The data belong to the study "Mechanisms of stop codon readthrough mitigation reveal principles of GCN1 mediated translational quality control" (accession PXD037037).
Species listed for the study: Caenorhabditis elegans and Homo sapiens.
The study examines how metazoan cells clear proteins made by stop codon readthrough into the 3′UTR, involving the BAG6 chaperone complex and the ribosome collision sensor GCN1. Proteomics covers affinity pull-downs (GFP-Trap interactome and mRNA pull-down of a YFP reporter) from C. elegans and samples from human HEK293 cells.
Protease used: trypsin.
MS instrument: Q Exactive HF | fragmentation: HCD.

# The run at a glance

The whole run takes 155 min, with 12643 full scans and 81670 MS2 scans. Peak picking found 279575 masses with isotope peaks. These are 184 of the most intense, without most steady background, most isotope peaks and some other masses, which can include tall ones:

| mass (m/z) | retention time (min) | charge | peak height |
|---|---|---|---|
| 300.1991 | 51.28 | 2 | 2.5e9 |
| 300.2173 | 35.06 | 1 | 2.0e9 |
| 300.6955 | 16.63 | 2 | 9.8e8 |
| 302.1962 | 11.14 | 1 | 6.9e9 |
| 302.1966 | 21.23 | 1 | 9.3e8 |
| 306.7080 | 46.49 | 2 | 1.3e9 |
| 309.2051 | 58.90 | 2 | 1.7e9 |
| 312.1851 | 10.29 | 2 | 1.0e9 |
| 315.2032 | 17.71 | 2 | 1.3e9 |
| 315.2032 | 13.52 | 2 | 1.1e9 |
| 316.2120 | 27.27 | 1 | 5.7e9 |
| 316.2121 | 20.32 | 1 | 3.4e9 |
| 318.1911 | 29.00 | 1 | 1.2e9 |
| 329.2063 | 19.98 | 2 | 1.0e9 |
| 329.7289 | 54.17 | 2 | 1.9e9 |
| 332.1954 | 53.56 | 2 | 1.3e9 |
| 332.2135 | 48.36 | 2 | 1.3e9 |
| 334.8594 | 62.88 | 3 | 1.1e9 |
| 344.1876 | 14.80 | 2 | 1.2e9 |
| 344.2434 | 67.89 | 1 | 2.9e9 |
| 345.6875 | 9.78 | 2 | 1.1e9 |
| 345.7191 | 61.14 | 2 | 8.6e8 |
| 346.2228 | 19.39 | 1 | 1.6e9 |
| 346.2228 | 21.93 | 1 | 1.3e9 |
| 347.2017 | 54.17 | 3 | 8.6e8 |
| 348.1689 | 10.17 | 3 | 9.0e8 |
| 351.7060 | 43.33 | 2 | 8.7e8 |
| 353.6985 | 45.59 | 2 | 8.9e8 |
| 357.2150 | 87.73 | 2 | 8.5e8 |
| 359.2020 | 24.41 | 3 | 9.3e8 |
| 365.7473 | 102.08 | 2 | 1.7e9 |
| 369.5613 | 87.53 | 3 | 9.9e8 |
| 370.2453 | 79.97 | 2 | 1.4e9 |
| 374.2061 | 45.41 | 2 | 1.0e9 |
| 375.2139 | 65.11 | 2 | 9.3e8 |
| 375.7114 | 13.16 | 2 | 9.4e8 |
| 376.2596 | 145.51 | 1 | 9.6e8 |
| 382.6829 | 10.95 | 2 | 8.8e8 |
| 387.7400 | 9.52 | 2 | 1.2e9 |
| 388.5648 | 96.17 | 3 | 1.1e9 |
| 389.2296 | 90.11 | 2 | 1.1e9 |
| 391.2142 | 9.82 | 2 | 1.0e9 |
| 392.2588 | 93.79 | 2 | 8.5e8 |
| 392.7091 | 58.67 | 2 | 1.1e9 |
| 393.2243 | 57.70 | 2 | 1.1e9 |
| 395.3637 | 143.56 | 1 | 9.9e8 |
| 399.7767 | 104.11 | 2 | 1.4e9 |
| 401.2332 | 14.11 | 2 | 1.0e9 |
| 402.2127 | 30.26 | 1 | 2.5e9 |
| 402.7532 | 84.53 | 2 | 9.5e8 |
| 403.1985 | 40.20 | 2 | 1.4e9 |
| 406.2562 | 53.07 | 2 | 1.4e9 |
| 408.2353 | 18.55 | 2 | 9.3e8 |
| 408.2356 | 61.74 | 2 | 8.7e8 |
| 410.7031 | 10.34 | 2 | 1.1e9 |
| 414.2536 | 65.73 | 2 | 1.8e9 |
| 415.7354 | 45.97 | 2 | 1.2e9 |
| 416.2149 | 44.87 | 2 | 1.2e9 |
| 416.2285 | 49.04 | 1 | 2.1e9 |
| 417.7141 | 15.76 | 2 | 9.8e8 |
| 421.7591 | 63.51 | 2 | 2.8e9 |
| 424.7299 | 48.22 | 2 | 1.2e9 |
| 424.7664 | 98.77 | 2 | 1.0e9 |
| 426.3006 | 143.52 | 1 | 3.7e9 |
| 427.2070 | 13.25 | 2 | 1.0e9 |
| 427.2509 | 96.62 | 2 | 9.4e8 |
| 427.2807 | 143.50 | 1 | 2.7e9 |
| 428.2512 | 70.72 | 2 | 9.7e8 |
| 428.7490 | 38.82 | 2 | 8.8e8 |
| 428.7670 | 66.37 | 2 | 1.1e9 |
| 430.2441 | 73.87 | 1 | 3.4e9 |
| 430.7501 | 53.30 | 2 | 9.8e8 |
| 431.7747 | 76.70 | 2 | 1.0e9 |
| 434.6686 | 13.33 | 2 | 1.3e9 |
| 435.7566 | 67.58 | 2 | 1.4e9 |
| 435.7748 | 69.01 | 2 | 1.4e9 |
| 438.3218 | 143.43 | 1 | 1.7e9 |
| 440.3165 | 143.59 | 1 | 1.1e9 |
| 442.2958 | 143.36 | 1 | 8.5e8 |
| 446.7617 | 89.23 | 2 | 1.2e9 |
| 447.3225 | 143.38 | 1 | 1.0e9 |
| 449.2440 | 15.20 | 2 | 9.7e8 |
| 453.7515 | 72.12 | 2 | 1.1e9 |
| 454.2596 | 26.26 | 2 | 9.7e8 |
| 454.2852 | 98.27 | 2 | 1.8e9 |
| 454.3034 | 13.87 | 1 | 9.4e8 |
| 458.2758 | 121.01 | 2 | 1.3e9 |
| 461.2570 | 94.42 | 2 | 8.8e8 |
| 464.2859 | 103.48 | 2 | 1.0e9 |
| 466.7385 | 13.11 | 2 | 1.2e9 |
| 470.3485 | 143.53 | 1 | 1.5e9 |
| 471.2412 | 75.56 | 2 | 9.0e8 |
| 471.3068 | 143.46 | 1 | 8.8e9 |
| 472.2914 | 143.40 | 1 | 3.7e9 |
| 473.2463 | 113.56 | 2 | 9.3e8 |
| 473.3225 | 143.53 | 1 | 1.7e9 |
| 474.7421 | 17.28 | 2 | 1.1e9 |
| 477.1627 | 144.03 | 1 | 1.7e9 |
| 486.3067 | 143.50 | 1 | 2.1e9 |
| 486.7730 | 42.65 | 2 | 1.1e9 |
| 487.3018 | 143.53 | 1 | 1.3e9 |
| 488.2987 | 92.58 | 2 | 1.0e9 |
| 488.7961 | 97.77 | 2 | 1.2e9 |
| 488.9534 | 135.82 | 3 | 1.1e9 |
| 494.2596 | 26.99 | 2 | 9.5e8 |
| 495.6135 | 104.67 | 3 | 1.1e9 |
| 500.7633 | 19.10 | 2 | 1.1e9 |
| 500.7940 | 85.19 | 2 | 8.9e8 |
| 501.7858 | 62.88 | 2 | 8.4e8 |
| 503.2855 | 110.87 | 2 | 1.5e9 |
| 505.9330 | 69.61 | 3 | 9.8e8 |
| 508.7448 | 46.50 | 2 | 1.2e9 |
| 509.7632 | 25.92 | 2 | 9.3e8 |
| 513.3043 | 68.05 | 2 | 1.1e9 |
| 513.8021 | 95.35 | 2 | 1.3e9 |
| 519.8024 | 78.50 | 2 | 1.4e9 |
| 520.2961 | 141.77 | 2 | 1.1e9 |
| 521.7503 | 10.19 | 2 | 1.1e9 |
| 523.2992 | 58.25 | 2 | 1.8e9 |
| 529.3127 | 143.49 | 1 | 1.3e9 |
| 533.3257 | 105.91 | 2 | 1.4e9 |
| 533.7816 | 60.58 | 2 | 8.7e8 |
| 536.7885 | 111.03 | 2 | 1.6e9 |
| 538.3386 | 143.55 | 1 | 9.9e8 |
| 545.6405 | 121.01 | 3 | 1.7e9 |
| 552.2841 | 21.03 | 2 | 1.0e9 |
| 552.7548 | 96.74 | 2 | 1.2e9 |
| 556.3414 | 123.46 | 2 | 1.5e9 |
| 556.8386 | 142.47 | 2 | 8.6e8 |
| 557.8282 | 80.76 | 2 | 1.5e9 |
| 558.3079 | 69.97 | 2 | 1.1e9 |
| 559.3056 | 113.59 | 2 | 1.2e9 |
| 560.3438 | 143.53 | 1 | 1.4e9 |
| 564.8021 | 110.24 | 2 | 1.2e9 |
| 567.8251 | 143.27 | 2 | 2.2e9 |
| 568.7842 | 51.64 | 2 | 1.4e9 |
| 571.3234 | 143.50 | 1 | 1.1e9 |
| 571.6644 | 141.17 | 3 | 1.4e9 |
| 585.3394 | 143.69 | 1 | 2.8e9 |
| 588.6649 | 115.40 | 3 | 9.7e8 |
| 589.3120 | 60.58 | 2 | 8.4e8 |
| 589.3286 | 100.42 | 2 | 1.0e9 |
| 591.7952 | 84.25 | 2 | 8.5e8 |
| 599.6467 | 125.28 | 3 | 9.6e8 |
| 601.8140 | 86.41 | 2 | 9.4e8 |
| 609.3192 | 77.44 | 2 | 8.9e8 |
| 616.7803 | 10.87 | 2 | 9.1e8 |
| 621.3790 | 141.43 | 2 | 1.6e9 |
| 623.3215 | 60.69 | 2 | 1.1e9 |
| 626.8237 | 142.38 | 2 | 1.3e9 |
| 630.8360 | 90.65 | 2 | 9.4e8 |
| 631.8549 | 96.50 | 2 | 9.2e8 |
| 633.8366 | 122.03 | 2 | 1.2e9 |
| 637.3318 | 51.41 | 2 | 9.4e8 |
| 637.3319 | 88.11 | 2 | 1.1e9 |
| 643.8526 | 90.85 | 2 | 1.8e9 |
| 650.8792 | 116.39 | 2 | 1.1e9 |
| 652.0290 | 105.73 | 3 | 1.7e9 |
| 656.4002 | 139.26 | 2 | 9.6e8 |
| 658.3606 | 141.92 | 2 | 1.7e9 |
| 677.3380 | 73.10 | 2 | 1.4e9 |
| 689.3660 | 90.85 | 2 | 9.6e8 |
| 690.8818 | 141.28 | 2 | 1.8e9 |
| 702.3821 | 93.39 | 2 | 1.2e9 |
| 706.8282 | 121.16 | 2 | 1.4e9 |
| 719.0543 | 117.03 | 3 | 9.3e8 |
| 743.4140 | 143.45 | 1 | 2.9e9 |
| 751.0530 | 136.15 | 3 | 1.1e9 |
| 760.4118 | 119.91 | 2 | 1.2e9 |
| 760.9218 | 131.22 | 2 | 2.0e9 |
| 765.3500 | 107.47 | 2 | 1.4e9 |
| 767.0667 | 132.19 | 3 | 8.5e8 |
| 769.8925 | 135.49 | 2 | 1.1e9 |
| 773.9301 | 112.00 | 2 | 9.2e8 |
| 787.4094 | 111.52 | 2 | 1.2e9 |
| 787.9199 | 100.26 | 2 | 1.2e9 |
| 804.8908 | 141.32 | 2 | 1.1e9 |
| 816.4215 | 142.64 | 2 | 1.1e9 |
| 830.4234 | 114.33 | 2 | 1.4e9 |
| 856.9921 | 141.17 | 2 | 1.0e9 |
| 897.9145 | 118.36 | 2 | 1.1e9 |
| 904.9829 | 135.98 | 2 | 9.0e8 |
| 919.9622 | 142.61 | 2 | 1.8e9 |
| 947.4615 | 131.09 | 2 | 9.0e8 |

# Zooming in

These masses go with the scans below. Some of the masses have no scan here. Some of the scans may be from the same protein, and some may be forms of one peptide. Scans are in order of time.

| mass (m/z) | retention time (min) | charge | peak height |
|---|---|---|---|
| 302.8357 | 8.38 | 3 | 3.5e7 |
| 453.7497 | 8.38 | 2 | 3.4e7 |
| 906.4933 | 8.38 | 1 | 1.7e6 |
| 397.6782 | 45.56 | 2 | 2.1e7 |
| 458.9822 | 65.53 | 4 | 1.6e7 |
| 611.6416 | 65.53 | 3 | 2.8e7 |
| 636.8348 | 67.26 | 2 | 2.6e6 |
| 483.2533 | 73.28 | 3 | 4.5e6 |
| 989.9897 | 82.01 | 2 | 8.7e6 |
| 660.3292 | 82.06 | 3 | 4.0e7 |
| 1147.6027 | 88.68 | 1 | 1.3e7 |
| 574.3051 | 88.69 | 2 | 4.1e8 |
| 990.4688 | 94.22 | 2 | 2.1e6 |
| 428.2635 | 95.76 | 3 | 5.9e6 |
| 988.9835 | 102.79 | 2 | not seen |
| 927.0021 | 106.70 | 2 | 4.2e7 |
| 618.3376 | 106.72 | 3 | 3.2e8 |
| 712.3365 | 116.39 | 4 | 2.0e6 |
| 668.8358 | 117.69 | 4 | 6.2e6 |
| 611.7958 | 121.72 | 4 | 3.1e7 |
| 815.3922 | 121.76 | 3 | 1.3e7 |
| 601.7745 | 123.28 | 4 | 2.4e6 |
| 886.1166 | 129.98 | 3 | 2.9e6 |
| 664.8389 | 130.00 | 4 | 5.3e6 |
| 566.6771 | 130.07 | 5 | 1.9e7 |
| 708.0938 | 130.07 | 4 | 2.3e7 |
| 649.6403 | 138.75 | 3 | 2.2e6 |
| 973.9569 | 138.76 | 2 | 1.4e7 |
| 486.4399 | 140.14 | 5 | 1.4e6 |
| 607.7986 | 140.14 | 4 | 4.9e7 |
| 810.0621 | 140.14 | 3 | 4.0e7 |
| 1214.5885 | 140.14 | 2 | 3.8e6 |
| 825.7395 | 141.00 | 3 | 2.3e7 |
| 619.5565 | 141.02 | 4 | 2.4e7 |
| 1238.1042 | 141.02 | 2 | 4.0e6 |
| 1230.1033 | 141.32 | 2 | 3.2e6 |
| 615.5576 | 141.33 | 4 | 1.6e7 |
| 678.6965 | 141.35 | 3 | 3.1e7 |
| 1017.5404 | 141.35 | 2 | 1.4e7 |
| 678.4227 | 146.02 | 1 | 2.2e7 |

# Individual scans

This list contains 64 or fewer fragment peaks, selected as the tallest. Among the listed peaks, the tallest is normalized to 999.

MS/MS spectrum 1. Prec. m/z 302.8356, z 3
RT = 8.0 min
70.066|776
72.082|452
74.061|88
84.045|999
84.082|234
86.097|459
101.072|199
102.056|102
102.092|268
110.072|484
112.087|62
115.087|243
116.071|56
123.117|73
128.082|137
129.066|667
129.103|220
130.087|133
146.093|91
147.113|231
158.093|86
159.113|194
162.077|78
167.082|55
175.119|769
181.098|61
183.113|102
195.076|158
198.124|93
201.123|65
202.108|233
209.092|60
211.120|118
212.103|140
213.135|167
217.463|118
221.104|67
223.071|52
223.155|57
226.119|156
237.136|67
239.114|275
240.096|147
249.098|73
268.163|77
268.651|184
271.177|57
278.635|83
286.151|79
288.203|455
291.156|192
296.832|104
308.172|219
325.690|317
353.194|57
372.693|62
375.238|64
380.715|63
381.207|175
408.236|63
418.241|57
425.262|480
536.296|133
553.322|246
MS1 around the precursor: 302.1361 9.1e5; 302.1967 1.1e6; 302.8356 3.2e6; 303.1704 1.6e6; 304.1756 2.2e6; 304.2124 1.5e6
Putative peptide: QQPQHIR (confidence 99%)
What each peak is: 70.066 = immonium P; 84.045 = immonium Q-NH3; 86.097 = immonium L/I; 101.072 = a1; 110.072 = immonium H; 112.087 = immonium R-NH3; 158.093 = y1-NH3; 175.119 = y1; 198.124 = internal QP-CO; 213.135 = y3^2; 217.463 = y5^3; 226.119 = internal QP; 239.114 = b2-H2O; 240.096 = b2-NH3; 268.651 = y4-NH3^2; 271.177 = y2-NH3; 288.203 = y2; 296.832 = precursor-H2O^3; 325.690 = y5^2; 381.207 = y6-NH3^2; 408.236 = y3-NH3; 425.262 = y3; 536.296 = y4-NH3; 553.322 = y4

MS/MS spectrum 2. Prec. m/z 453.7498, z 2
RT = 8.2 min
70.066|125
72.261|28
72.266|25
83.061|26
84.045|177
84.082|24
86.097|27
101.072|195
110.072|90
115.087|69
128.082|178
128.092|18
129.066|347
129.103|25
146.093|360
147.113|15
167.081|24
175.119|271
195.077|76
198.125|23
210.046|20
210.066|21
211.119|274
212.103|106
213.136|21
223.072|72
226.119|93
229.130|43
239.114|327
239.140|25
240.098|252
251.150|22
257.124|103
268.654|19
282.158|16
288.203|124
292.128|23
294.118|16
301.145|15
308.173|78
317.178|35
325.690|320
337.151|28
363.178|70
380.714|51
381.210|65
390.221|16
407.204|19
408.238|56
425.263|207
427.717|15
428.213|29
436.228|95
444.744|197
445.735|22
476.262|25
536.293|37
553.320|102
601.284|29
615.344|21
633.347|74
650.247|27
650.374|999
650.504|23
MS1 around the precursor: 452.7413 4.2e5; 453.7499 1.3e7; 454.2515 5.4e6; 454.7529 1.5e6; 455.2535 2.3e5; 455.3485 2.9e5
Same neutral mass as scan 1, in a different charge state and at about the same time. Recurring here: scan 1's y1, y2, y3, y4 and y5^2.
Putative peptide: QQPQHIR (confidence 99%)
What each peak is: 70.066 = immonium P; 84.045 = immonium Q-NH3; 86.097 = immonium L/I; 101.072 = a1; 110.072 = immonium H; 175.119 = y1; 198.125 = internal QP-CO; 226.119 = internal QP; 229.130 = a2; 239.114 = b2-H2O; 240.098 = b2-NH3; 251.150 = internal HI; 257.124 = b2; 268.654 = y4-NH3^2; 288.203 = y2; 301.145 = b5-H2O^2; 317.178 = y5-NH3^2; 325.690 = y5^2; 337.151 = b3-NH3; 363.178 = internal PQH; 381.210 = y6-NH3^2; 408.238 = y3-NH3; 425.263 = y3; 444.744 = precursor-H2O^2; 476.262 = internal PQHI; 536.293 = y4-NH3; 553.320 = y4; 601.284 = b5-H2O; 633.347 = y5-NH3; 650.374 = y5

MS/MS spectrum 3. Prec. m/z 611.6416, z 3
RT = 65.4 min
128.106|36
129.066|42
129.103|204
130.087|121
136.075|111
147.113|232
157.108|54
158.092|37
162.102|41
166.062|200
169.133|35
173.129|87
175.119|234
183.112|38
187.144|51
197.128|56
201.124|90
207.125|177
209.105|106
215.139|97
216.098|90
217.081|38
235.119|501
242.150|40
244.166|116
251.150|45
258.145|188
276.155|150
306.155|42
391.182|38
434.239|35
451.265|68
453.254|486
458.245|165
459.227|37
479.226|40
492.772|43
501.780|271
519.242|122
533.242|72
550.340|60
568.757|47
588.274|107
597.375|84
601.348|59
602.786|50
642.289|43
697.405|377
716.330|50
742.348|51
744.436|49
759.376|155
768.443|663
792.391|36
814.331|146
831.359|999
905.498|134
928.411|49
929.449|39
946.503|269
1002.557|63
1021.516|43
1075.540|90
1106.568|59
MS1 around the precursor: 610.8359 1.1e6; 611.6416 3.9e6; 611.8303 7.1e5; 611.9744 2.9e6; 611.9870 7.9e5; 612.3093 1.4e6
Putative peptide: RQSSEQDPHAFVYIR (confidence 99%)
What each peak is: 136.075 = immonium Y; 157.108 = y1-H2O; 158.092 = y1-NH3; 175.119 = y1; 207.125 = internal PH-CO; 209.105 = internal HA; 216.098 = internal QS; 217.081 = internal SE; 235.119 = internal PH; 306.155 = internal PHA; 434.239 = y3-NH3; 451.265 = y3; 453.254 = y7^2; 459.227 = b4; 501.780 = y8^2; 533.242 = b9^2; 550.340 = y4; 568.757 = b10^2; 588.274 = b5; 642.289 = b11^2; 697.405 = y5; 716.330 = b6; 768.443 = y6; 814.331 = b7-NH3; 831.359 = b7; 905.498 = y7; 928.411 = b8; 1002.557 = y8

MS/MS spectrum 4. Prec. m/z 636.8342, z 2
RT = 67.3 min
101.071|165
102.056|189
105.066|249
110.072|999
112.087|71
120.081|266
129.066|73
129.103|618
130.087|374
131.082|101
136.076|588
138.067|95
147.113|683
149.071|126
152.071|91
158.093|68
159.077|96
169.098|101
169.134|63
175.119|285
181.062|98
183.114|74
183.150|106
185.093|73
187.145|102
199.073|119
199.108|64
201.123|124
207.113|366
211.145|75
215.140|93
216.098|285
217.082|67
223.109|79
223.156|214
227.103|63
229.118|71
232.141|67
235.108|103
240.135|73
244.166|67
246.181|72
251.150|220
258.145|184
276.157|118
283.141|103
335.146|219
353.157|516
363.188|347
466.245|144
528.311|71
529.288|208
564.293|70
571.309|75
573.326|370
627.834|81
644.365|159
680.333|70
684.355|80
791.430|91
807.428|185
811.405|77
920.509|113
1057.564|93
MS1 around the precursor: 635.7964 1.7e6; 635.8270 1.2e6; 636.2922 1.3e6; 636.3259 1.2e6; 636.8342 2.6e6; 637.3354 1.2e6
Putative peptide: no reliable match

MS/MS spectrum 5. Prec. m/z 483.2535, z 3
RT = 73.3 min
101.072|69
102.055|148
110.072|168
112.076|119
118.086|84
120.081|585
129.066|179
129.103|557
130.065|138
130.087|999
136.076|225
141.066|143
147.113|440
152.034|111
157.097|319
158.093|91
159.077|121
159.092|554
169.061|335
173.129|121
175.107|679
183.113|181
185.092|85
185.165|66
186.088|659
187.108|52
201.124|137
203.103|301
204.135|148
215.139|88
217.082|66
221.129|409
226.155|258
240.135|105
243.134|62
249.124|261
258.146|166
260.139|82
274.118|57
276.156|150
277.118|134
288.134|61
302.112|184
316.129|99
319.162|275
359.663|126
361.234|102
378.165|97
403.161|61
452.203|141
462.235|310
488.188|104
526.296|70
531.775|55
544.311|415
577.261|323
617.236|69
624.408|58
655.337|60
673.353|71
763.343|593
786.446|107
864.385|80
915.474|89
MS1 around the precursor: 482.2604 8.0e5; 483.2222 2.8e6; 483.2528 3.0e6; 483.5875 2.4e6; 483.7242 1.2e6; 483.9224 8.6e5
Putative peptide: GQVTFELEPKN(+0.98)GK (confidence 99%)
What each peak is: 101.072 = immonium Q; 102.055 = immonium E; 120.081 = immonium F; 129.103 = y1-H2O; 130.087 = y1-NH3; 147.113 = y1; 158.093 = a2; 169.061 = b2-NH3; 186.088 = b2; 187.108 = y2-NH3; 204.135 = y2; 319.162 = y3; 378.165 = internal TFE; 531.775 = y9^2; 544.311 = y5; 655.337 = y6-H2O; 673.353 = y6; 915.474 = y8

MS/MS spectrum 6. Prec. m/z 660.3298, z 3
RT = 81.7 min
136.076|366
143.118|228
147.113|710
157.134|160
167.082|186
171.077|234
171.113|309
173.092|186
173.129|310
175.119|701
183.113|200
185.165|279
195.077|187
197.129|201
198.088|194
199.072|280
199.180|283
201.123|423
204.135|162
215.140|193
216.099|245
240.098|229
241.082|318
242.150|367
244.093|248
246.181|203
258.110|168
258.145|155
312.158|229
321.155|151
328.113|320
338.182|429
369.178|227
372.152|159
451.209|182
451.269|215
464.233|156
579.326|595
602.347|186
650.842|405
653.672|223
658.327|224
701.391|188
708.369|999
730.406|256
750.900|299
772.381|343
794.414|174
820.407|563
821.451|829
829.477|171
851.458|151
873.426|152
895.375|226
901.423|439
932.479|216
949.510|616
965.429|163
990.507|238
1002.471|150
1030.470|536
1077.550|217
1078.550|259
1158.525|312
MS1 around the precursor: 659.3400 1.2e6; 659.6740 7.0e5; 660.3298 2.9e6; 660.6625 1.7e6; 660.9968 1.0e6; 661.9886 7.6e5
Putative peptide: VLREC(+57.02)NEEQLEQIYR (confidence 99%)
What each peak is: 136.076 = immonium Y; 175.119 = y1; 185.165 = a2; 216.099 = internal NE-CO; 240.098 = internal EQ-H2O; 242.150 = internal QL; 244.093 = internal NE; 258.110 = internal EQ; 321.155 = y2-NH3; 338.182 = y2; 451.209 = b7^2; 451.269 = y3; 579.326 = y4; 658.327 = b5; 708.369 = y5; 772.381 = b6; 821.451 = y6; 873.426 = a7; 901.423 = b7; 932.479 = y7-NH3; 949.510 = y7; 1002.471 = a8; 1030.470 = b8; 1078.550 = y8; 1158.525 = b9

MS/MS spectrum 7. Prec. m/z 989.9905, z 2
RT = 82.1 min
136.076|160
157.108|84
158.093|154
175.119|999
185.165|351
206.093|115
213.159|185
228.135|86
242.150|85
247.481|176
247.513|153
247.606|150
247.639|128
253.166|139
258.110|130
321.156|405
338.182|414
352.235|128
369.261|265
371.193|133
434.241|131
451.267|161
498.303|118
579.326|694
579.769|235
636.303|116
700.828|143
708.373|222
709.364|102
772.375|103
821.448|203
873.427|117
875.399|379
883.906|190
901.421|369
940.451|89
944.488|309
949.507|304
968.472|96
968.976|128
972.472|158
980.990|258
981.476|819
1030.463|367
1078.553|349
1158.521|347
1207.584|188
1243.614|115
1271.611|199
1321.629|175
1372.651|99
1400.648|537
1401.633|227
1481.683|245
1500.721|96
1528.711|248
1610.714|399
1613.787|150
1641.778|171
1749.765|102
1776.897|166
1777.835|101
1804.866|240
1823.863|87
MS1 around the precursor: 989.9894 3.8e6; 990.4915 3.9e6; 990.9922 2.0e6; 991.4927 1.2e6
The same neutral mass as scan 6, in a different charge state and at about the same time. Recurring here: scan 6's y1, y2, y3, y4, y5, y6, y7 and y8.
Putative peptide: VLREC(+57.02)NEEQLEQIYR (confidence 99%)
What each peak is: 136.076 = immonium Y; 157.108 = y1-H2O; 158.093 = y1-NH3; 175.119 = y1; 185.165 = a2; 213.159 = b2; 242.150 = internal QL; 258.110 = internal EQ; 321.156 = y2-NH3; 338.182 = y2; 352.235 = b3-NH3; 369.261 = b3; 371.193 = internal EQL; 434.241 = y3-NH3; 451.267 = y3; 498.303 = b4; 579.326 = y4; 579.769 = b9^2; 636.303 = b10^2; 700.828 = b11^2; 708.373 = y5; 772.375 = b6; 821.448 = y6; 873.427 = a7; 875.399 = y13-NH3^2; 883.906 = y13^2; 901.421 = b7; 940.451 = y14^2; 949.507 = y7; 980.990 = precursor-H2O^2; 981.476 = precursor-NH3^2; 1030.463 = b8; 1078.553 = y8; 1158.521 = b9; 1207.584 = y9; 1243.614 = a10; 1271.611 = b10; 1321.629 = y10; 1372.651 = a11; 1400.648 = b11; 1481.683 = y11; 1500.721 = a12; 1528.711 = b12; 1610.714 = y12; 1613.787 = a13; 1641.778 = b13; 1749.765 = y13-NH3; 1804.866 = b14

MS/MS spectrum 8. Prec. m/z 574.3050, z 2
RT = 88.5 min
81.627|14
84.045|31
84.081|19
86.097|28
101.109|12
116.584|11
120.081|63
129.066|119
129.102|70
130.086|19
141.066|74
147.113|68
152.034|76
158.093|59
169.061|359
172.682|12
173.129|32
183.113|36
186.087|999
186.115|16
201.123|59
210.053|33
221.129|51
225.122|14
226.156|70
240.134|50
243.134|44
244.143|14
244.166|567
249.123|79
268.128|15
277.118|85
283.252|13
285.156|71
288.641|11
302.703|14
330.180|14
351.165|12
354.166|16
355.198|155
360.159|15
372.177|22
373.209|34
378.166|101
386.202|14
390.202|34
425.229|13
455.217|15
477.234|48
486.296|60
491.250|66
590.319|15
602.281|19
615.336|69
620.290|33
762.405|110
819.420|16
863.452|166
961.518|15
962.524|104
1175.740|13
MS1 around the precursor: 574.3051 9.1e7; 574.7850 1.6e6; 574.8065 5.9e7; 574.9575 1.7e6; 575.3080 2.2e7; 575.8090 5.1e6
Compared with scan 5, the neutral mass is about 300.14 Da lighter. The peaks in common include scan 5's b2 and y1. Moved by the same mass: that scan's y5 to 244.166 (y2 here), y6 to 373.209 (y3 here), y8 to 615.336 (y5 here).
Putative peptide: GQVTFELEPK (confidence 99%)
What each peak is: 84.045 = immonium E-H2O; 84.081 = immonium K-NH3; 86.097 = immonium L/I; 101.109 = immonium K; 120.081 = immonium F; 129.102 = y1-H2O; 130.086 = y1-NH3; 147.113 = y1; 158.093 = a2; 169.061 = b2-NH3; 173.129 = internal VT-CO; 183.113 = internal VT-H2O; 186.087 = b2; 201.123 = internal VT; 221.129 = internal TF-CO; 225.122 = internal EL-H2O; 226.156 = y2-H2O; 243.134 = internal EL; 244.166 = y2; 249.123 = internal TF; 268.128 = b3-NH3; 277.118 = internal FE; 285.156 = b3; 354.166 = internal ELE-H2O; 355.198 = y3-H2O; 360.159 = internal TFE-H2O; 372.177 = internal ELE; 373.209 = y3; 378.166 = internal TFE; 386.202 = b4; 390.202 = internal FEL; 477.234 = internal VTFE; 486.296 = y4; 491.250 = internal TFEL; 615.336 = y5; 762.405 = y6; 863.452 = y7; 962.524 = y8

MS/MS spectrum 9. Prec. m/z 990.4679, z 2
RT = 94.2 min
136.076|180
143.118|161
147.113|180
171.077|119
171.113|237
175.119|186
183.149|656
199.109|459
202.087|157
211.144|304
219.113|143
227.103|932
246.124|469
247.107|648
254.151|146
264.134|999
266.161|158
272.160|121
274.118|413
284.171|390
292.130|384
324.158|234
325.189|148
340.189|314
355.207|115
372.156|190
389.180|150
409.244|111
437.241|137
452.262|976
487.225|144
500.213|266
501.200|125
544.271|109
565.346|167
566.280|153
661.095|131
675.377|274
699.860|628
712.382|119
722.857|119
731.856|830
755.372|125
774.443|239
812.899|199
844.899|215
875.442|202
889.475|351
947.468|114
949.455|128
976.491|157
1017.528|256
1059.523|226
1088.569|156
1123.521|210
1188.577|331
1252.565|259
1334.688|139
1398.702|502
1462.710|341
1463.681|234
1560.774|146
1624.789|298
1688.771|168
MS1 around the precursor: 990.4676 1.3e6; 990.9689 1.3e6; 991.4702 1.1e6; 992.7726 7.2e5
Putative peptide: QYPEPIEM(+15.99)TYM(+15.99)LPAHK (confidence 99%)
What each peak is: 136.076 = immonium Y; 147.113 = y1; 183.149 = internal PI-CO; 199.109 = internal PE-CO; 211.144 = internal PI; 227.103 = internal PE; 264.134 = a2; 266.161 = y2-H2O; 274.118 = b2-H2O; 284.171 = y2; 292.130 = b2; 340.189 = internal EPI; 355.207 = y3; 372.156 = b3-NH3; 389.180 = b3; 437.241 = internal PEPI; 452.262 = y4; 500.213 = b4-H2O; 501.200 = b4-NH3; 565.346 = y5; 566.280 = internal PEPIE; 699.860 = y12-CH4SO^2; 712.382 = y6; 722.857 = y12-H2O^2; 731.856 = y12^2; 812.899 = y14-CH4SO^2; 844.899 = y14^2; 875.442 = y7; 976.491 = y8; 1059.523 = y9-CH4SO; 1123.521 = y9; 1188.577 = y10-CH4SO; 1252.565 = y10; 1398.702 = y12-CH4SO; 1462.710 = y12; 1624.789 = y14-CH4SO; 1688.771 = y14

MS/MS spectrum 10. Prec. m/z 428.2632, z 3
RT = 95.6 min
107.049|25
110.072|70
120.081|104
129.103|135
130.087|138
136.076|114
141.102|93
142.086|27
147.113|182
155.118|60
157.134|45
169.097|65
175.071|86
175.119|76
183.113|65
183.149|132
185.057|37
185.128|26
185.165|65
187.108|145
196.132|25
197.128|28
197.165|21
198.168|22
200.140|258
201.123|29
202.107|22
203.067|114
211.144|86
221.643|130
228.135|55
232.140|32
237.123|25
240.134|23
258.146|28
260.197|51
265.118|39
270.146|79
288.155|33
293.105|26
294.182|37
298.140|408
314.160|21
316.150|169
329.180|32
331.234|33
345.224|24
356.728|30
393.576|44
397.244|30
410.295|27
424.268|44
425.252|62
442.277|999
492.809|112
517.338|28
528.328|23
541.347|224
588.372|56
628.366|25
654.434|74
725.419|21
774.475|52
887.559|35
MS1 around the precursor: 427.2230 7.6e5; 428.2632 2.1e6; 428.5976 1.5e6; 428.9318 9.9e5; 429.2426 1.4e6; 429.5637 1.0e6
Putative peptide: NIAPLK(+58.01)ASVAIK (confidence 75%)
What each peak is: 129.103 = y1-H2O; 130.087 = y1-NH3; 147.113 = y1; 200.140 = a2; 228.135 = b2; 260.197 = y2; 331.234 = y3; 492.809 = y9^2; 517.338 = y5; 528.328 = y10^2; 588.372 = y6; 774.475 = y7; 887.559 = y8

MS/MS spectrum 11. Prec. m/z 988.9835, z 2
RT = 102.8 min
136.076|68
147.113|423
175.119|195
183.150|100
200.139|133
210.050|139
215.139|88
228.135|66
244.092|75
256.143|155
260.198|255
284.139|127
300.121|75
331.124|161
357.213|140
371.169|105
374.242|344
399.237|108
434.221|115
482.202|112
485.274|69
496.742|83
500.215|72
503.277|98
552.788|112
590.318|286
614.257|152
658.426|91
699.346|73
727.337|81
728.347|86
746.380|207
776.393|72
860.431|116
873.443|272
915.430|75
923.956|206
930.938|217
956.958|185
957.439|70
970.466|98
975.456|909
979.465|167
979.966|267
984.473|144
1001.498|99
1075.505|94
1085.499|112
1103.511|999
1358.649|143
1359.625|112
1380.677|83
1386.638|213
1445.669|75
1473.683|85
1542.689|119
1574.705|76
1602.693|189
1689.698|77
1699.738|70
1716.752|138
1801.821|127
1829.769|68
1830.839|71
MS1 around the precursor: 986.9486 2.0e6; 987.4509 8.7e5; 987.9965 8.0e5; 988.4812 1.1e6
Putative peptide: EIRFAENDQPWSENIK picked at isotope +1 (confidence 99%)
What each peak is: 147.113 = y1; 200.139 = internal NI-CO; 215.139 = a2; 228.135 = internal NI; 244.092 = internal EN; 256.143 = internal PW-CO; 260.198 = y2; 284.139 = internal PW; 331.124 = internal SEN; 357.213 = y3-NH3; 371.169 = internal PWS; 374.242 = y3; 399.237 = b3; 485.274 = y4-H2O; 500.215 = internal PWSE; 503.277 = y4; 590.318 = y5; 614.257 = internal PWSEN; 727.337 = internal PWSENI; 728.347 = b12-H2O^2; 746.380 = b6; 776.393 = y6; 860.431 = b7; 873.443 = y7; 915.430 = b15^2; 923.956 = y15^2; 957.439 = b8-H2O; 975.456 = b8; 979.465 = precursor-H2O^2; 979.966 = precursor-NH3^2; 984.473 = y8-NH3; 1001.498 = y8; 1085.499 = b9-H2O; 1103.511 = b9; 1358.649 = a11; 1359.625 = y11; 1386.638 = b11; 1473.683 = b12; 1602.693 = b13; 1699.738 = b14-NH3; 1716.752 = b14

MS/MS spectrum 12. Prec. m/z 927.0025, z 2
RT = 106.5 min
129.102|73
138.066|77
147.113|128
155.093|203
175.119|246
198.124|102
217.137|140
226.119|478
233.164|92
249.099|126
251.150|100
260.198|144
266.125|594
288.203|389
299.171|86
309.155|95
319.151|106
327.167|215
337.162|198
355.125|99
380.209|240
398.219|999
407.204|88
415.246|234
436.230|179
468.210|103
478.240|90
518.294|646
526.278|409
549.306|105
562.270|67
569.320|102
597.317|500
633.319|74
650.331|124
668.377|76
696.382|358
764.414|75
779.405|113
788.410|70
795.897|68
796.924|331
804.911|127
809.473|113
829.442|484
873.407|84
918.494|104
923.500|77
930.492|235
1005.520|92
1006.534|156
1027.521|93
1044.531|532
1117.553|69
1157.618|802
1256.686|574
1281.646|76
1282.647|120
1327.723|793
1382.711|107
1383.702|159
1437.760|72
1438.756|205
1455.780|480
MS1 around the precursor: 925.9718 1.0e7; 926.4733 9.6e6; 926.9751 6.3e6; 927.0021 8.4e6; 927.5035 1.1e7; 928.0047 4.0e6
Putative peptide: FLHQAVLNTPVDTEIR (confidence 99%)
What each peak is: 175.119 = y1; 233.164 = a2; 251.150 = internal LH; 266.125 = internal HQ; 288.203 = y2; 299.171 = internal QAV; 337.162 = internal HQA; 380.209 = b3-H2O; 398.219 = b3; 436.230 = internal HQAV; 518.294 = y4; 526.278 = b4; 569.320 = a5; 597.317 = b5; 633.319 = y5; 696.382 = b6; 788.410 = y14-NH3^2; 796.924 = y14^2; 809.473 = b7; 829.442 = y7; 918.494 = precursor-NH3^2; 930.492 = y8; 1044.531 = y9; 1157.618 = y10; 1256.686 = y11; 1327.723 = y12; 1437.760 = y13-H2O; 1438.756 = y13-NH3; 1455.780 = y13

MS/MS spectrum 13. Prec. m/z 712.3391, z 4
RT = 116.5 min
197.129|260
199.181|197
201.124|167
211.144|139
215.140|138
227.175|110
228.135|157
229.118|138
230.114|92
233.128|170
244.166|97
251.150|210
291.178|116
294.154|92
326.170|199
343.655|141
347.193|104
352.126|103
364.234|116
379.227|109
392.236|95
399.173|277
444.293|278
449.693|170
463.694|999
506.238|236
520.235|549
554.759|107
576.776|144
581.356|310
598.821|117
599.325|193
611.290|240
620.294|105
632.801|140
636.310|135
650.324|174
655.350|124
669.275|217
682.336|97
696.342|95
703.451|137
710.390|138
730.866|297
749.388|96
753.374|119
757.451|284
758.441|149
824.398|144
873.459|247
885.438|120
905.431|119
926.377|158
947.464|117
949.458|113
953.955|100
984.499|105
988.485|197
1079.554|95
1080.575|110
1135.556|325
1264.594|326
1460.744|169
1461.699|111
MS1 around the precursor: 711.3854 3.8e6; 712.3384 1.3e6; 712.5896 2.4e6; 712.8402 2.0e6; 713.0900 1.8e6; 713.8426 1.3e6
Putative peptide: MN(+0.98)REHQELLSM(+15.99)PVEFDYEHGLVR (confidence 90%)
What each peak is: 197.129 = internal PV; 199.181 = internal LL-CO; 201.124 = internal LS; 227.175 = internal LL; 229.118 = internal VE; 291.178 = y5^2; 326.170 = internal PVE; 347.193 = y6-NH3^2; 399.173 = b6^2; 444.293 = y4; 463.694 = b7^2; 520.235 = b8^2; 576.776 = b9^2; 581.356 = y5; 611.290 = b10-H2O^2; 620.294 = b10^2; 632.801 = y10^2; 669.275 = b5; 682.336 = y11^2; 710.390 = y6; 730.866 = y12^2; 873.459 = y7; 926.377 = b7; 988.485 = y8; 1135.556 = y9; 1264.594 = y10

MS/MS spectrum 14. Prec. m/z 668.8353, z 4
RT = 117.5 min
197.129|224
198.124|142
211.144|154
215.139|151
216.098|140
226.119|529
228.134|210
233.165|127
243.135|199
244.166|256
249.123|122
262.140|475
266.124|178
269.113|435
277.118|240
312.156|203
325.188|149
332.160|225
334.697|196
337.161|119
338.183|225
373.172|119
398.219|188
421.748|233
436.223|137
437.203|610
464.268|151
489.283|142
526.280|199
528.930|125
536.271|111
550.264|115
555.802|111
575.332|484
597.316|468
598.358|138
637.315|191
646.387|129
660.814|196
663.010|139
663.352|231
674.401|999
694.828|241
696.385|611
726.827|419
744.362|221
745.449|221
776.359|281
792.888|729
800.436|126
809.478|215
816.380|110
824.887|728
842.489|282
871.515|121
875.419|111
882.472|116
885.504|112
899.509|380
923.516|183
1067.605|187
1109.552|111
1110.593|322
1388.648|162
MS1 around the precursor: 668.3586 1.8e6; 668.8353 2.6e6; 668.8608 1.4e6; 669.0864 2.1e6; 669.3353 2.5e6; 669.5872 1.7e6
Against scan 12, the neutral mass is about 819.32 Da heavier. Shared peaks include that scan's b3, b4, b5, b6 and b7.
Putative peptide: FLHQAVLNTPVDTEIRM(+15.99)NWEDK (confidence 90%)
What each peak is: 233.165 = a2; 262.140 = y2; 312.156 = internal PVD; 337.161 = internal HQA; 373.172 = y3-H2O; 398.219 = b3; 526.280 = b4; 550.264 = y13^3; 597.316 = b5; 694.828 = y11-CH4SO^2; 696.385 = b6; 726.827 = y11^2; 744.362 = y12-CH4SO^2; 776.359 = y12^2; 792.888 = y13-CH4SO^2; 809.478 = b7; 816.380 = y13-NH3^2; 824.887 = y13^2; 875.419 = y14^2; 923.516 = b8; 1388.648 = y11-CH4SO

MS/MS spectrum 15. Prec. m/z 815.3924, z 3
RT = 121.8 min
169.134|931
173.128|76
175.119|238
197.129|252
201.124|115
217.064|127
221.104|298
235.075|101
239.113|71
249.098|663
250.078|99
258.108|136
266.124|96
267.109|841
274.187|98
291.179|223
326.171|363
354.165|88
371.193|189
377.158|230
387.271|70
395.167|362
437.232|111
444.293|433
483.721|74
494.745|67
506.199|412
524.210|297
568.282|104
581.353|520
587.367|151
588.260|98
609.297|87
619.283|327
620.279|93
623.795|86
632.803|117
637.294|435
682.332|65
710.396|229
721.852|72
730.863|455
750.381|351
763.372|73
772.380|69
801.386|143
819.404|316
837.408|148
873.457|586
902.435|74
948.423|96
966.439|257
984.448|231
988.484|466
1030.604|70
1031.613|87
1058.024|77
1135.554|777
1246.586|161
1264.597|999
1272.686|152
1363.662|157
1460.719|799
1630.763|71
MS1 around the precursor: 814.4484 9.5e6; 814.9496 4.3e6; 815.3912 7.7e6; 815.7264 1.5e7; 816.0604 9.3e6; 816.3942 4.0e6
Relative to scan 13, this peptide measures about 402.17 Da lighter. The peaks in common include scan 13's y6, y7, y8, y9, y10, y10^2, y11^2 and y12^2. Moved by the same mass: that scan's b5 to 267.109 (b2 here), b7 to 524.210 (b4 here).
Putative peptide: EHQELLSM(+15.99)PVEFDYEHGLVR (confidence 99%)
What each peak is: 169.134 = internal PV-CO; 173.128 = internal LS-CO; 175.119 = y1; 197.129 = internal PV; 201.124 = internal LS; 217.064 = internal SM(+15.99)-H2O; 235.075 = internal SM(+15.99); 239.113 = a2; 249.098 = b2-H2O; 258.108 = internal QE; 266.124 = internal HQ; 267.109 = b2; 274.187 = y2; 291.179 = y5^2; 326.171 = internal PVE; 371.193 = internal QEL; 377.158 = b3-H2O; 387.271 = y3; 395.167 = b3; 437.232 = y7^2; 444.293 = y4; 483.721 = b8-H2O^2; 494.745 = y8^2; 506.199 = b4-H2O; 524.210 = b4; 568.282 = y9^2; 581.353 = y5; 609.297 = a5; 619.283 = b5-H2O; 623.795 = y10-H2O^2; 632.803 = y10^2; 637.294 = b5; 682.332 = y11^2; 710.396 = y6; 721.852 = y12-H2O^2; 730.863 = y12^2; 750.381 = b6; 772.380 = y19^3; 819.404 = b7-H2O; 837.408 = b7; 873.457 = y7; 966.439 = b8-H2O; 984.448 = b8; 988.484 = y8; 1135.554 = y9; 1246.586 = y10-H2O; 1264.597 = y10; 1363.662 = y11; 1460.719 = y12

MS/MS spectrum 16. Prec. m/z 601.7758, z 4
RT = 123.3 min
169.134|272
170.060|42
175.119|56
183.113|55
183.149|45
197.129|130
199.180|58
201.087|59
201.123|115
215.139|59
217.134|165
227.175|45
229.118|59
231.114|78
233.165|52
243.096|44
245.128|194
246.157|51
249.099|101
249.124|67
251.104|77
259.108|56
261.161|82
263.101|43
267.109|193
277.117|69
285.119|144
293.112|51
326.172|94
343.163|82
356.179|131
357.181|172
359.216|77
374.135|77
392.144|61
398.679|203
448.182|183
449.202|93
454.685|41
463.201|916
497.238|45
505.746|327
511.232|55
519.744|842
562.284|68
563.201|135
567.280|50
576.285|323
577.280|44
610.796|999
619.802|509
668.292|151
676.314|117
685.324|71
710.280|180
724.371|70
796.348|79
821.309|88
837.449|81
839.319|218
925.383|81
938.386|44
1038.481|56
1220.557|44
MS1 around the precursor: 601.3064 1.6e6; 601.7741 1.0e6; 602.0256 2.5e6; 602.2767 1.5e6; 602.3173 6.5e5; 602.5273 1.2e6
Putative peptide: MNREHQELLSMPVEFDYEH (confidence 99%)
What each peak is: 169.134 = internal PV-CO; 183.113 = internal LS-H2O; 197.129 = internal PV; 199.180 = internal LL-CO; 201.123 = internal LS; 227.175 = internal LL; 229.118 = internal VE; 249.124 = internal EF-CO; 259.108 = internal EF-H2O; 263.101 = internal FD; 267.109 = y2-H2O; 277.117 = internal EF; 285.119 = y2; 293.112 = internal YE; 326.172 = internal PVE; 374.135 = internal EFD-H2O; 392.144 = internal EFD; 398.679 = b6^2; 448.182 = y3; 454.685 = b7-NH3^2; 463.201 = b7^2; 511.232 = b8-NH3^2; 519.744 = b8^2; 563.201 = y4; 567.280 = b9-H2O^2; 576.285 = b9^2; 610.796 = b10-H2O^2; 619.802 = b10^2; 668.292 = b5; 676.314 = b11-H2O^2; 685.324 = b11^2; 710.280 = y5; 796.348 = b6; 821.309 = y6-H2O; 839.319 = y6; 925.383 = b7; 938.386 = y7; 1038.481 = b8

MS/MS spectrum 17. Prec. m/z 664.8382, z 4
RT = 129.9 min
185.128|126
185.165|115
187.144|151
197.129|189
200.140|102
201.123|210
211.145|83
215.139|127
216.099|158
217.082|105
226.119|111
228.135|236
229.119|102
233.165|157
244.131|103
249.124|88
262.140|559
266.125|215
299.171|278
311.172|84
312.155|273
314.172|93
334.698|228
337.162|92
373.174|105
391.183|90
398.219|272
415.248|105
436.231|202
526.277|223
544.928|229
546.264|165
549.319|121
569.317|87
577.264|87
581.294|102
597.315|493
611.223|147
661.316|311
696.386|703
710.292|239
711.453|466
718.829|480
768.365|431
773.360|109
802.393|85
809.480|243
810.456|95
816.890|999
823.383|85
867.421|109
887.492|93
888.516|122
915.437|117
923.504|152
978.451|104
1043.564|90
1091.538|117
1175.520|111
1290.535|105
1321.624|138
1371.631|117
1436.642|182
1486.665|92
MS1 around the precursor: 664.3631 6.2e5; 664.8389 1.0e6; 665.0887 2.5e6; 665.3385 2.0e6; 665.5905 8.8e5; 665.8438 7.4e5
Relative to scan 14, this peptide measures about 15.99 Da lighter. Recurring here: scan 14's b3, b4, b5, b6, b8 and y2. Moved by the same mass, divided by the ion's charge: that scan's y11^2 to 718.829, y12^2 to 768.365, y13^2 to 816.890, y13^3 to 544.928, y14^2 to 867.421.
Putative peptide: FLHQAVLNTPVDTEIRMNWEDK (confidence 99%)
What each peak is: 197.129 = internal PV; 200.140 = internal LN-CO; 216.099 = internal NT; 217.082 = internal DT; 228.135 = internal LN; 233.165 = a2; 244.131 = y2-H2O; 262.140 = y2; 266.125 = internal HQ; 299.171 = internal QAV; 312.155 = internal PVD; 337.162 = internal HQA; 373.174 = y3-H2O; 391.183 = y3; 398.219 = b3; 436.231 = internal HQAV; 526.277 = b4; 544.928 = y13^3; 546.264 = y8^2; 569.317 = a5; 577.264 = y4; 597.315 = b5; 661.316 = y10^2; 696.386 = b6; 718.829 = y11^2; 768.365 = y12^2; 816.890 = y13^2; 867.421 = y14^2; 915.437 = y15-H2O^2; 923.504 = b8; 978.451 = y7; 1091.538 = y8; 1321.624 = y10; 1436.642 = y11

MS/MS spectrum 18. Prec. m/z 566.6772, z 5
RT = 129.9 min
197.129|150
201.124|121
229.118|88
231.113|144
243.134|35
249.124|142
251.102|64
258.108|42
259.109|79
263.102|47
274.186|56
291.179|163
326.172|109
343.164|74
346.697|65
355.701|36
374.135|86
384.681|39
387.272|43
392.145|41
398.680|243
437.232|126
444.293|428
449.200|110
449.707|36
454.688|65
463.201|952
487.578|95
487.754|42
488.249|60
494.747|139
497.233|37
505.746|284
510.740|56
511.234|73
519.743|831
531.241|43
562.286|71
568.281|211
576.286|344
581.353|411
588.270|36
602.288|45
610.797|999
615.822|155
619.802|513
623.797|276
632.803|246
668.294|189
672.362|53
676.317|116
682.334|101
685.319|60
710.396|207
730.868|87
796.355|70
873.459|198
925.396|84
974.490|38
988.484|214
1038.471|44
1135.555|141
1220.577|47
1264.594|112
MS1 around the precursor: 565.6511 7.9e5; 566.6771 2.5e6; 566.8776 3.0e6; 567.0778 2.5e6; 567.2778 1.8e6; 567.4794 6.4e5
Relative to scan 16, the neutral mass is about 425.28 Da heavier. The peaks in common include scan 16's b6^2, b7, b7^2, b8, b8^2, b9^2, b10^2 and b11^2. Shifted by that mass: scan 16's y2 to 710.396 (y6 here), y3 to 873.459 (y7 here), y4 to 988.484 (y8 here), y5 to 1135.555 (y9 here), y6 to 1264.594 (y10 here).
Putative peptide: MNREHQELLSMPVEFDYEHGLVR (confidence 99%)
What each peak is: 197.129 = internal PV; 201.124 = internal LS; 229.118 = internal VE; 243.134 = internal EL; 258.108 = internal QE; 263.102 = internal FD; 274.186 = y2; 291.179 = y5^2; 326.172 = internal PVE; 346.697 = y6-H2O^2; 355.701 = y6^2; 374.135 = internal EFD-H2O; 387.272 = y3; 392.145 = internal EFD; 398.680 = b6^2; 437.232 = y7^2; 444.293 = y4; 454.688 = b7-NH3^2; 463.201 = b7^2; 487.578 = y12^3; 494.747 = y8^2; 510.740 = b8-H2O^2; 511.234 = b8-NH3^2; 519.743 = b8^2; 568.281 = y9^2; 576.286 = b9^2; 581.353 = y5; 588.270 = internal PVEFD; 610.797 = b10-H2O^2; 619.802 = b10^2; 623.797 = y10-H2O^2; 632.803 = y10^2; 668.294 = b5; 676.317 = b11-H2O^2; 682.334 = y11^2; 685.319 = b11^2; 710.396 = y6; 730.868 = y12^2; 796.355 = b6; 873.459 = y7; 925.396 = b7; 988.484 = y8; 1038.471 = b8; 1135.555 = y9; 1220.577 = b10-H2O; 1264.594 = y10

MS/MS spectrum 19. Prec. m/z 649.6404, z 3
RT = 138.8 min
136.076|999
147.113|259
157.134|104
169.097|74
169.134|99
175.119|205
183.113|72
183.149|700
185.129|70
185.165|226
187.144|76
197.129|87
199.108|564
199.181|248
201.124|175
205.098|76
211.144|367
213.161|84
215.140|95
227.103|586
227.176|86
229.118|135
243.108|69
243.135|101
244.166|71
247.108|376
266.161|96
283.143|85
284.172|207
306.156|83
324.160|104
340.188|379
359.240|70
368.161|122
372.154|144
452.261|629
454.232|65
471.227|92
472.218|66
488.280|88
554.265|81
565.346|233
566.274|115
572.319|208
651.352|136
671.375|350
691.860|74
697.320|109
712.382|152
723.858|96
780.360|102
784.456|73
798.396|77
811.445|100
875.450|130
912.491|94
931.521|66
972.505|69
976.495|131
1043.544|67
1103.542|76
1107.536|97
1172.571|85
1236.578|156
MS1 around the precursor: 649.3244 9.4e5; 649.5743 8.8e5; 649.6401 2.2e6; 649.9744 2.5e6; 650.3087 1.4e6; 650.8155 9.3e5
Relative to scan 9, this peptide measures about 33.02 Da lighter. Shared peaks include scan 9's y1, y2, y4, y5, y6, y7 and y8.
Putative peptide: (-17.03)-QYPEPIEMTYM(+15.99)LPAHK (confidence 99%)
What each peak is: 136.076 = immonium Y; 147.113 = y1; 247.108 = a2; 266.161 = y2-H2O; 284.172 = y2; 306.156 = internal PAH; 340.188 = internal EPI; 372.154 = b3; 452.261 = y4; 471.227 = internal PIEM; 554.265 = y9^2; 565.346 = y5; 691.860 = y12-CH4SO^2; 697.320 = internal PEPIEM; 712.382 = y6; 723.858 = y12^2; 811.445 = y7-CH4SO; 875.450 = y7; 912.491 = y8-CH4SO; 976.495 = y8; 1107.536 = y9; 1172.571 = y10-CH4SO; 1236.578 = y10

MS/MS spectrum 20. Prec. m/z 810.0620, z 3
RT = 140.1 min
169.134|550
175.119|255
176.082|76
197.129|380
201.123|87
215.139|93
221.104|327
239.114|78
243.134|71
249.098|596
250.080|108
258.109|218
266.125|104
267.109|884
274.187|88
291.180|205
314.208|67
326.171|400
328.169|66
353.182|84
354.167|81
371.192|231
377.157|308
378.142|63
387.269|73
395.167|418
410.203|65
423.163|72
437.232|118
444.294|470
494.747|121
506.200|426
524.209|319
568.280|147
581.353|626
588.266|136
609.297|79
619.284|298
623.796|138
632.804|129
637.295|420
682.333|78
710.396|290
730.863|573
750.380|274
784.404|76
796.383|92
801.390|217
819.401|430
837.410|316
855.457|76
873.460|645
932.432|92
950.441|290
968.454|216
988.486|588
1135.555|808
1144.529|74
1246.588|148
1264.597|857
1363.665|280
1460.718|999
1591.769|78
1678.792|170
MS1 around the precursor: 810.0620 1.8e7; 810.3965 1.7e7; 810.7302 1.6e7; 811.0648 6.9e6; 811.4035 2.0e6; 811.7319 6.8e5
Against scan 15, the neutral mass is about 15.99 Da lighter. Recurring here: that scan's y9, y9^2, y10, y10^2, y11, y11^2, y12 and y12^2. Moved by the same mass: that scan's b8 to 968.454.
Putative peptide: EHQELLSMPVEFDYEHGLVR (confidence 99%)
What each peak is: 169.134 = internal PV-CO; 175.119 = y1; 197.129 = internal PV; 201.123 = internal LS; 215.139 = internal EL-CO; 239.114 = a2; 243.134 = internal EL; 249.098 = b2-H2O; 258.109 = internal QE; 266.125 = internal HQ; 267.109 = b2; 274.187 = y2; 291.180 = y5^2; 314.208 = internal LLS; 326.171 = internal PVE; 328.169 = internal MPV; 353.182 = internal QEL-H2O; 371.192 = internal QEL; 377.157 = b3-H2O; 378.142 = b3-NH3; 387.269 = y3; 395.167 = b3; 410.203 = b7-H2O^2; 437.232 = y7^2; 444.294 = y4; 494.747 = y8^2; 506.200 = b4-H2O; 524.209 = b4; 568.280 = y9^2; 581.353 = y5; 588.266 = internal PVEFD; 609.297 = a5; 619.284 = b5-H2O; 623.796 = y10-H2O^2; 632.804 = y10^2; 637.295 = b5; 682.333 = y11^2; 710.396 = y6; 730.863 = y12^2; 750.380 = b6; 796.383 = y13^2; 819.401 = b7-H2O; 837.410 = b7; 873.460 = y7; 950.441 = b8-H2O; 968.454 = b8; 988.486 = y8; 1135.555 = y9; 1246.588 = y10-H2O; 1264.597 = y10; 1363.665 = y11; 1460.718 = y12; 1591.769 = y13; 1678.792 = y14

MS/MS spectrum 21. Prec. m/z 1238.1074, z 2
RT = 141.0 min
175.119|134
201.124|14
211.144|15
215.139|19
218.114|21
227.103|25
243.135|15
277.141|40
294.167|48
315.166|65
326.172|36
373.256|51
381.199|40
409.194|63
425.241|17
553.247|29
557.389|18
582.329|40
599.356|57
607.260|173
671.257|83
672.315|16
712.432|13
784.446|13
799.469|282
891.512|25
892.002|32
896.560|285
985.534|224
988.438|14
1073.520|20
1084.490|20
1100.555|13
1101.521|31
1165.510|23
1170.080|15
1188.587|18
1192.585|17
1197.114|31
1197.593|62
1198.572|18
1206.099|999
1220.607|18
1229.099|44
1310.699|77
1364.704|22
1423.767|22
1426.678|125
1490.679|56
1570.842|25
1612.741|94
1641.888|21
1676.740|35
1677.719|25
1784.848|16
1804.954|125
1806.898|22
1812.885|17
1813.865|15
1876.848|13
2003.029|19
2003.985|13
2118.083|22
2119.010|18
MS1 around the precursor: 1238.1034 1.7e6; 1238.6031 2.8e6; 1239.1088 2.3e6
Putative peptide: HRDM(+15.99)DYAFLPIDADSIPEVVR (confidence 99%)
What each peak is: 175.119 = y1; 277.141 = b2-NH3; 294.167 = b2; 326.172 = internal PID; 373.256 = y3; 381.199 = a3; 409.194 = b3; 425.241 = internal PEVV; 582.329 = y5-NH3; 599.356 = y5; 607.260 = b5-CH4SO; 671.257 = b5; 712.432 = y6; 799.469 = y7; 985.534 = y9; 1100.555 = y10; 1101.521 = b19^2; 1165.510 = b9; 1198.572 = b10-CH4SO; 1206.099 = precursor-CH4SO^2; 1229.099 = precursor-H2O^2; 1310.699 = y12; 1423.767 = y13; 1426.678 = b12-CH4SO; 1490.679 = b12; 1570.842 = y14; 1612.741 = b14-CH4SO; 1641.888 = y15; 1676.740 = b14; 1804.954 = y16; 1876.848 = b16

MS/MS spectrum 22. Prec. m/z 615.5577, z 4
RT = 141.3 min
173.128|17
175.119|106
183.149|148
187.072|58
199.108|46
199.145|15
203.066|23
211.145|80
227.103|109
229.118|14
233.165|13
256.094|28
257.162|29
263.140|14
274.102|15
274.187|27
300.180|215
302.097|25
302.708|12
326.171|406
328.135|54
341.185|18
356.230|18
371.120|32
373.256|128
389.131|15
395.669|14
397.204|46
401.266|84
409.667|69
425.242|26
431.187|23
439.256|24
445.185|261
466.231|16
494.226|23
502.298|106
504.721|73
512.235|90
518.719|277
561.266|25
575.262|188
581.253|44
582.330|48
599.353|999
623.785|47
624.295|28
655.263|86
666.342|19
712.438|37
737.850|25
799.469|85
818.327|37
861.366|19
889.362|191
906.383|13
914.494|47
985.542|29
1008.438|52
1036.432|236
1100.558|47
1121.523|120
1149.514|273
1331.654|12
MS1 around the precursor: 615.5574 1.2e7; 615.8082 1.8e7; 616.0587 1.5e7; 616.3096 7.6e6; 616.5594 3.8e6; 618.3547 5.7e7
Relative to scan 21, this peptide measures about 16.00 Da lighter. Shared peaks include scan 21's y1, y3, y5, y6, y7 and y10. Moved by the same mass: that scan's b5 to 655.263, b9 to 1149.514.
Putative peptide: HRDMDYAFLPIDADSIPEVVR (confidence 99%)
What each peak is: 175.119 = y1; 183.149 = internal LP-CO; 187.072 = internal DA; 199.108 = internal PE-CO; 199.145 = internal VV; 203.066 = internal DS; 211.145 = internal LP; 227.103 = internal PE; 229.118 = internal ID; 256.094 = internal ADS-H2O; 257.162 = y2-NH3; 274.102 = internal ADS; 274.187 = y2; 300.180 = y5^2; 302.097 = internal DAD; 326.171 = internal PID; 328.135 = b5^2; 356.230 = y3-NH3; 373.256 = y3; 389.131 = internal DADS; 409.667 = b6^2; 425.242 = internal PEVV; 439.256 = internal LPID; 445.185 = b7^2; 502.298 = y4; 512.235 = internal PIDAD; 518.719 = b8^2; 575.262 = b9^2; 582.330 = y5-NH3; 599.353 = y5; 623.785 = b10^2; 655.263 = b5; 712.438 = y6; 737.850 = b12^2; 799.469 = y7; 818.327 = b6; 861.366 = a7; 889.362 = b7; 914.494 = y8; 1008.438 = a8; 1036.432 = b8; 1100.558 = y10; 1121.523 = a9; 1149.514 = b9

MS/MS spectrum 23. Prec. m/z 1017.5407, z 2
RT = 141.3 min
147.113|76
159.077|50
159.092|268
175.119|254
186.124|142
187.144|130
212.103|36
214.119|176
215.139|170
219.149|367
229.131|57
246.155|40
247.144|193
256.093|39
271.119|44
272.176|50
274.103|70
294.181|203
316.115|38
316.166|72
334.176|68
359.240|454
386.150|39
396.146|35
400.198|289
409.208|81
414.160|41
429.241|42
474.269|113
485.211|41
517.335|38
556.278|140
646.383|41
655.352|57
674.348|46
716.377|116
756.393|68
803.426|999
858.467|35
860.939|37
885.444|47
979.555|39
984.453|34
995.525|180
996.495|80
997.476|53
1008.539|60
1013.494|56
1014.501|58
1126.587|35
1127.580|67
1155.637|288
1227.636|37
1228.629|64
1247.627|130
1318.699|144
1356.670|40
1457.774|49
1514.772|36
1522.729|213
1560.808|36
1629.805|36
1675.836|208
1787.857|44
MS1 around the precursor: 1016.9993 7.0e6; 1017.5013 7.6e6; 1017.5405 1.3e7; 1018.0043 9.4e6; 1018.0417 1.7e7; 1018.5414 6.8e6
Putative peptide: TLVDMRYPSLAIAEDIAR (confidence 99%)
What each peak is: 175.119 = y1; 187.144 = a2; 215.139 = b2; 229.131 = y2-NH3; 246.155 = y2; 316.115 = internal AED; 359.240 = y3; 474.269 = y4; 674.348 = y6; 716.377 = b6; 803.426 = y14^2; 858.467 = y8; 860.939 = y15^2; 1008.539 = precursor-H2O^2; 1155.637 = y11; 1318.699 = y12; 1457.774 = y13-NH3; 1560.808 = b14; 1675.836 = b15
Likely also present: FVSADGTQTIQETVFDFK (2+, m/z 1017.00): 147.113 = y1; 247.144 = b2; 294.181 = y2; 334.176 = b3; 409.208 = y3; 556.278 = y4; 756.393 = y6; 1013.494 = y8; 1126.587 = y9

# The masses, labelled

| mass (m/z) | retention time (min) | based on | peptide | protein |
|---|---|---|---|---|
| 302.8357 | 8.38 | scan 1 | QQPQHIR | vit-6 |
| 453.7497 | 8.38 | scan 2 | QQPQHIR | vit-6 |
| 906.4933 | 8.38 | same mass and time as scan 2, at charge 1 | QQPQHIR | vit-6 |
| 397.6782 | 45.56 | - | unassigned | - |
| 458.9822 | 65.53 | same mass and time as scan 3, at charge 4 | RQSSEQDPHAFVYIR | vit-6 |
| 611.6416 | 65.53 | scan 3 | RQSSEQDPHAFVYIR | vit-6 |
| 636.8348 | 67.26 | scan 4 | unassigned | - |
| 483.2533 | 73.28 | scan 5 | GQVTFELEPKN(+0.98)GK | vit-6 |
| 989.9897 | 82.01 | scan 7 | VLREC(+57.02)NEEQLEQIYR | vit-6 |
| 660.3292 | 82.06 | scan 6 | VLREC(+57.02)NEEQLEQIYR | vit-6 |
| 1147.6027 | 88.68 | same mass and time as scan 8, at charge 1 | GQVTFELEPK | vit-6 |
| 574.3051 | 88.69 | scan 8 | GQVTFELEPK | vit-6 |
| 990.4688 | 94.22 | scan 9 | QYPEPIEM(+15.99)TYM(+15.99)LPAHK | vit-6 |
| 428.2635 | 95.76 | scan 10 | NIAPLK(+58.01)ASVAIK (uncertain) | vit-6, if the peptide is right |
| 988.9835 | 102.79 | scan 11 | EIRFAENDQPWSENIK picked at isotope +1 | vit-6 |
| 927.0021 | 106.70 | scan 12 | FLHQAVLNTPVDTEIR | vit-6 |
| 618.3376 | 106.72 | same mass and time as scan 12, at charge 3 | FLHQAVLNTPVDTEIR | vit-6 |
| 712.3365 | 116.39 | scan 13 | MN(+0.98)REHQELLSM(+15.99)PVEFDYEHGLVR | vit-6 |
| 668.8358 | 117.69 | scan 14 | FLHQAVLNTPVDTEIRM(+15.99)NWEDK | vit-6 |
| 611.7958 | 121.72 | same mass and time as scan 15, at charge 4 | EHQELLSM(+15.99)PVEFDYEHGLVR | vit-6 |
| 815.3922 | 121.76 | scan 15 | EHQELLSM(+15.99)PVEFDYEHGLVR | vit-6 |
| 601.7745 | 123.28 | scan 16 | MNREHQELLSMPVEFDYEH | vit-6 |
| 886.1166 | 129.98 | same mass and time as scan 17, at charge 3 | FLHQAVLNTPVDTEIRMNWEDK | vit-6 |
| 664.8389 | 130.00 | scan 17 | FLHQAVLNTPVDTEIRMNWEDK | vit-6 |
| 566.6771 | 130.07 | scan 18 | MNREHQELLSMPVEFDYEHGLVR | vit-6 |
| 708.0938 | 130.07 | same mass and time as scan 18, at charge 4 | MNREHQELLSMPVEFDYEHGLVR | vit-6 |
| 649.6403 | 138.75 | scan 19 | (-17.03)-QYPEPIEMTYM(+15.99)LPAHK | vit-6 |
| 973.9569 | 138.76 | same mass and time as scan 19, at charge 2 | (-17.03)-QYPEPIEMTYM(+15.99)LPAHK | vit-6 |
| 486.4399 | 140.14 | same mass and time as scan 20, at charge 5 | EHQELLSMPVEFDYEHGLVR | vit-6 |
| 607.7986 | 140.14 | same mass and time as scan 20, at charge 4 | EHQELLSMPVEFDYEHGLVR | vit-6 |
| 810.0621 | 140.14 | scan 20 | EHQELLSMPVEFDYEHGLVR | vit-6 |
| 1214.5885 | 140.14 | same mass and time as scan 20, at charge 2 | EHQELLSMPVEFDYEHGLVR | vit-6 |
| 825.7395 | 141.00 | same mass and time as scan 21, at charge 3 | HRDM(+15.99)DYAFLPIDADSIPEVVR | vit-6 |
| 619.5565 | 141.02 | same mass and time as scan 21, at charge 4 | HRDM(+15.99)DYAFLPIDADSIPEVVR | vit-6 |
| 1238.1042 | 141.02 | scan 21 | HRDM(+15.99)DYAFLPIDADSIPEVVR | vit-6 |
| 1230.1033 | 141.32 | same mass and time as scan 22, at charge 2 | HRDMDYAFLPIDADSIPEVVR | vit-6 |
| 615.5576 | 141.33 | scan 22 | HRDMDYAFLPIDADSIPEVVR | vit-6 |
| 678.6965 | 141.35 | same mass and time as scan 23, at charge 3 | TLVDMRYPSLAIAEDIAR | vit-6 |
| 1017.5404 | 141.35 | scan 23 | TLVDMRYPSLAIAEDIAR | vit-6 |
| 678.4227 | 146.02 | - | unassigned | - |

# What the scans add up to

- Scans 1, 2, 3, 5, 6, 7, 8, 9, 11, 12, 13, 14, 15, 16, 17, 18, 19, 20, 21, 22 and 23: 14 peptides of Vitellogenin-6 (vit-6, P18948). These scans cover residues 111-149, 380-394, 449-466, 599-605, 790-825, 885-897, 933-954 and 990-1005 of its 1651 residues. Scan 10 may belong here too.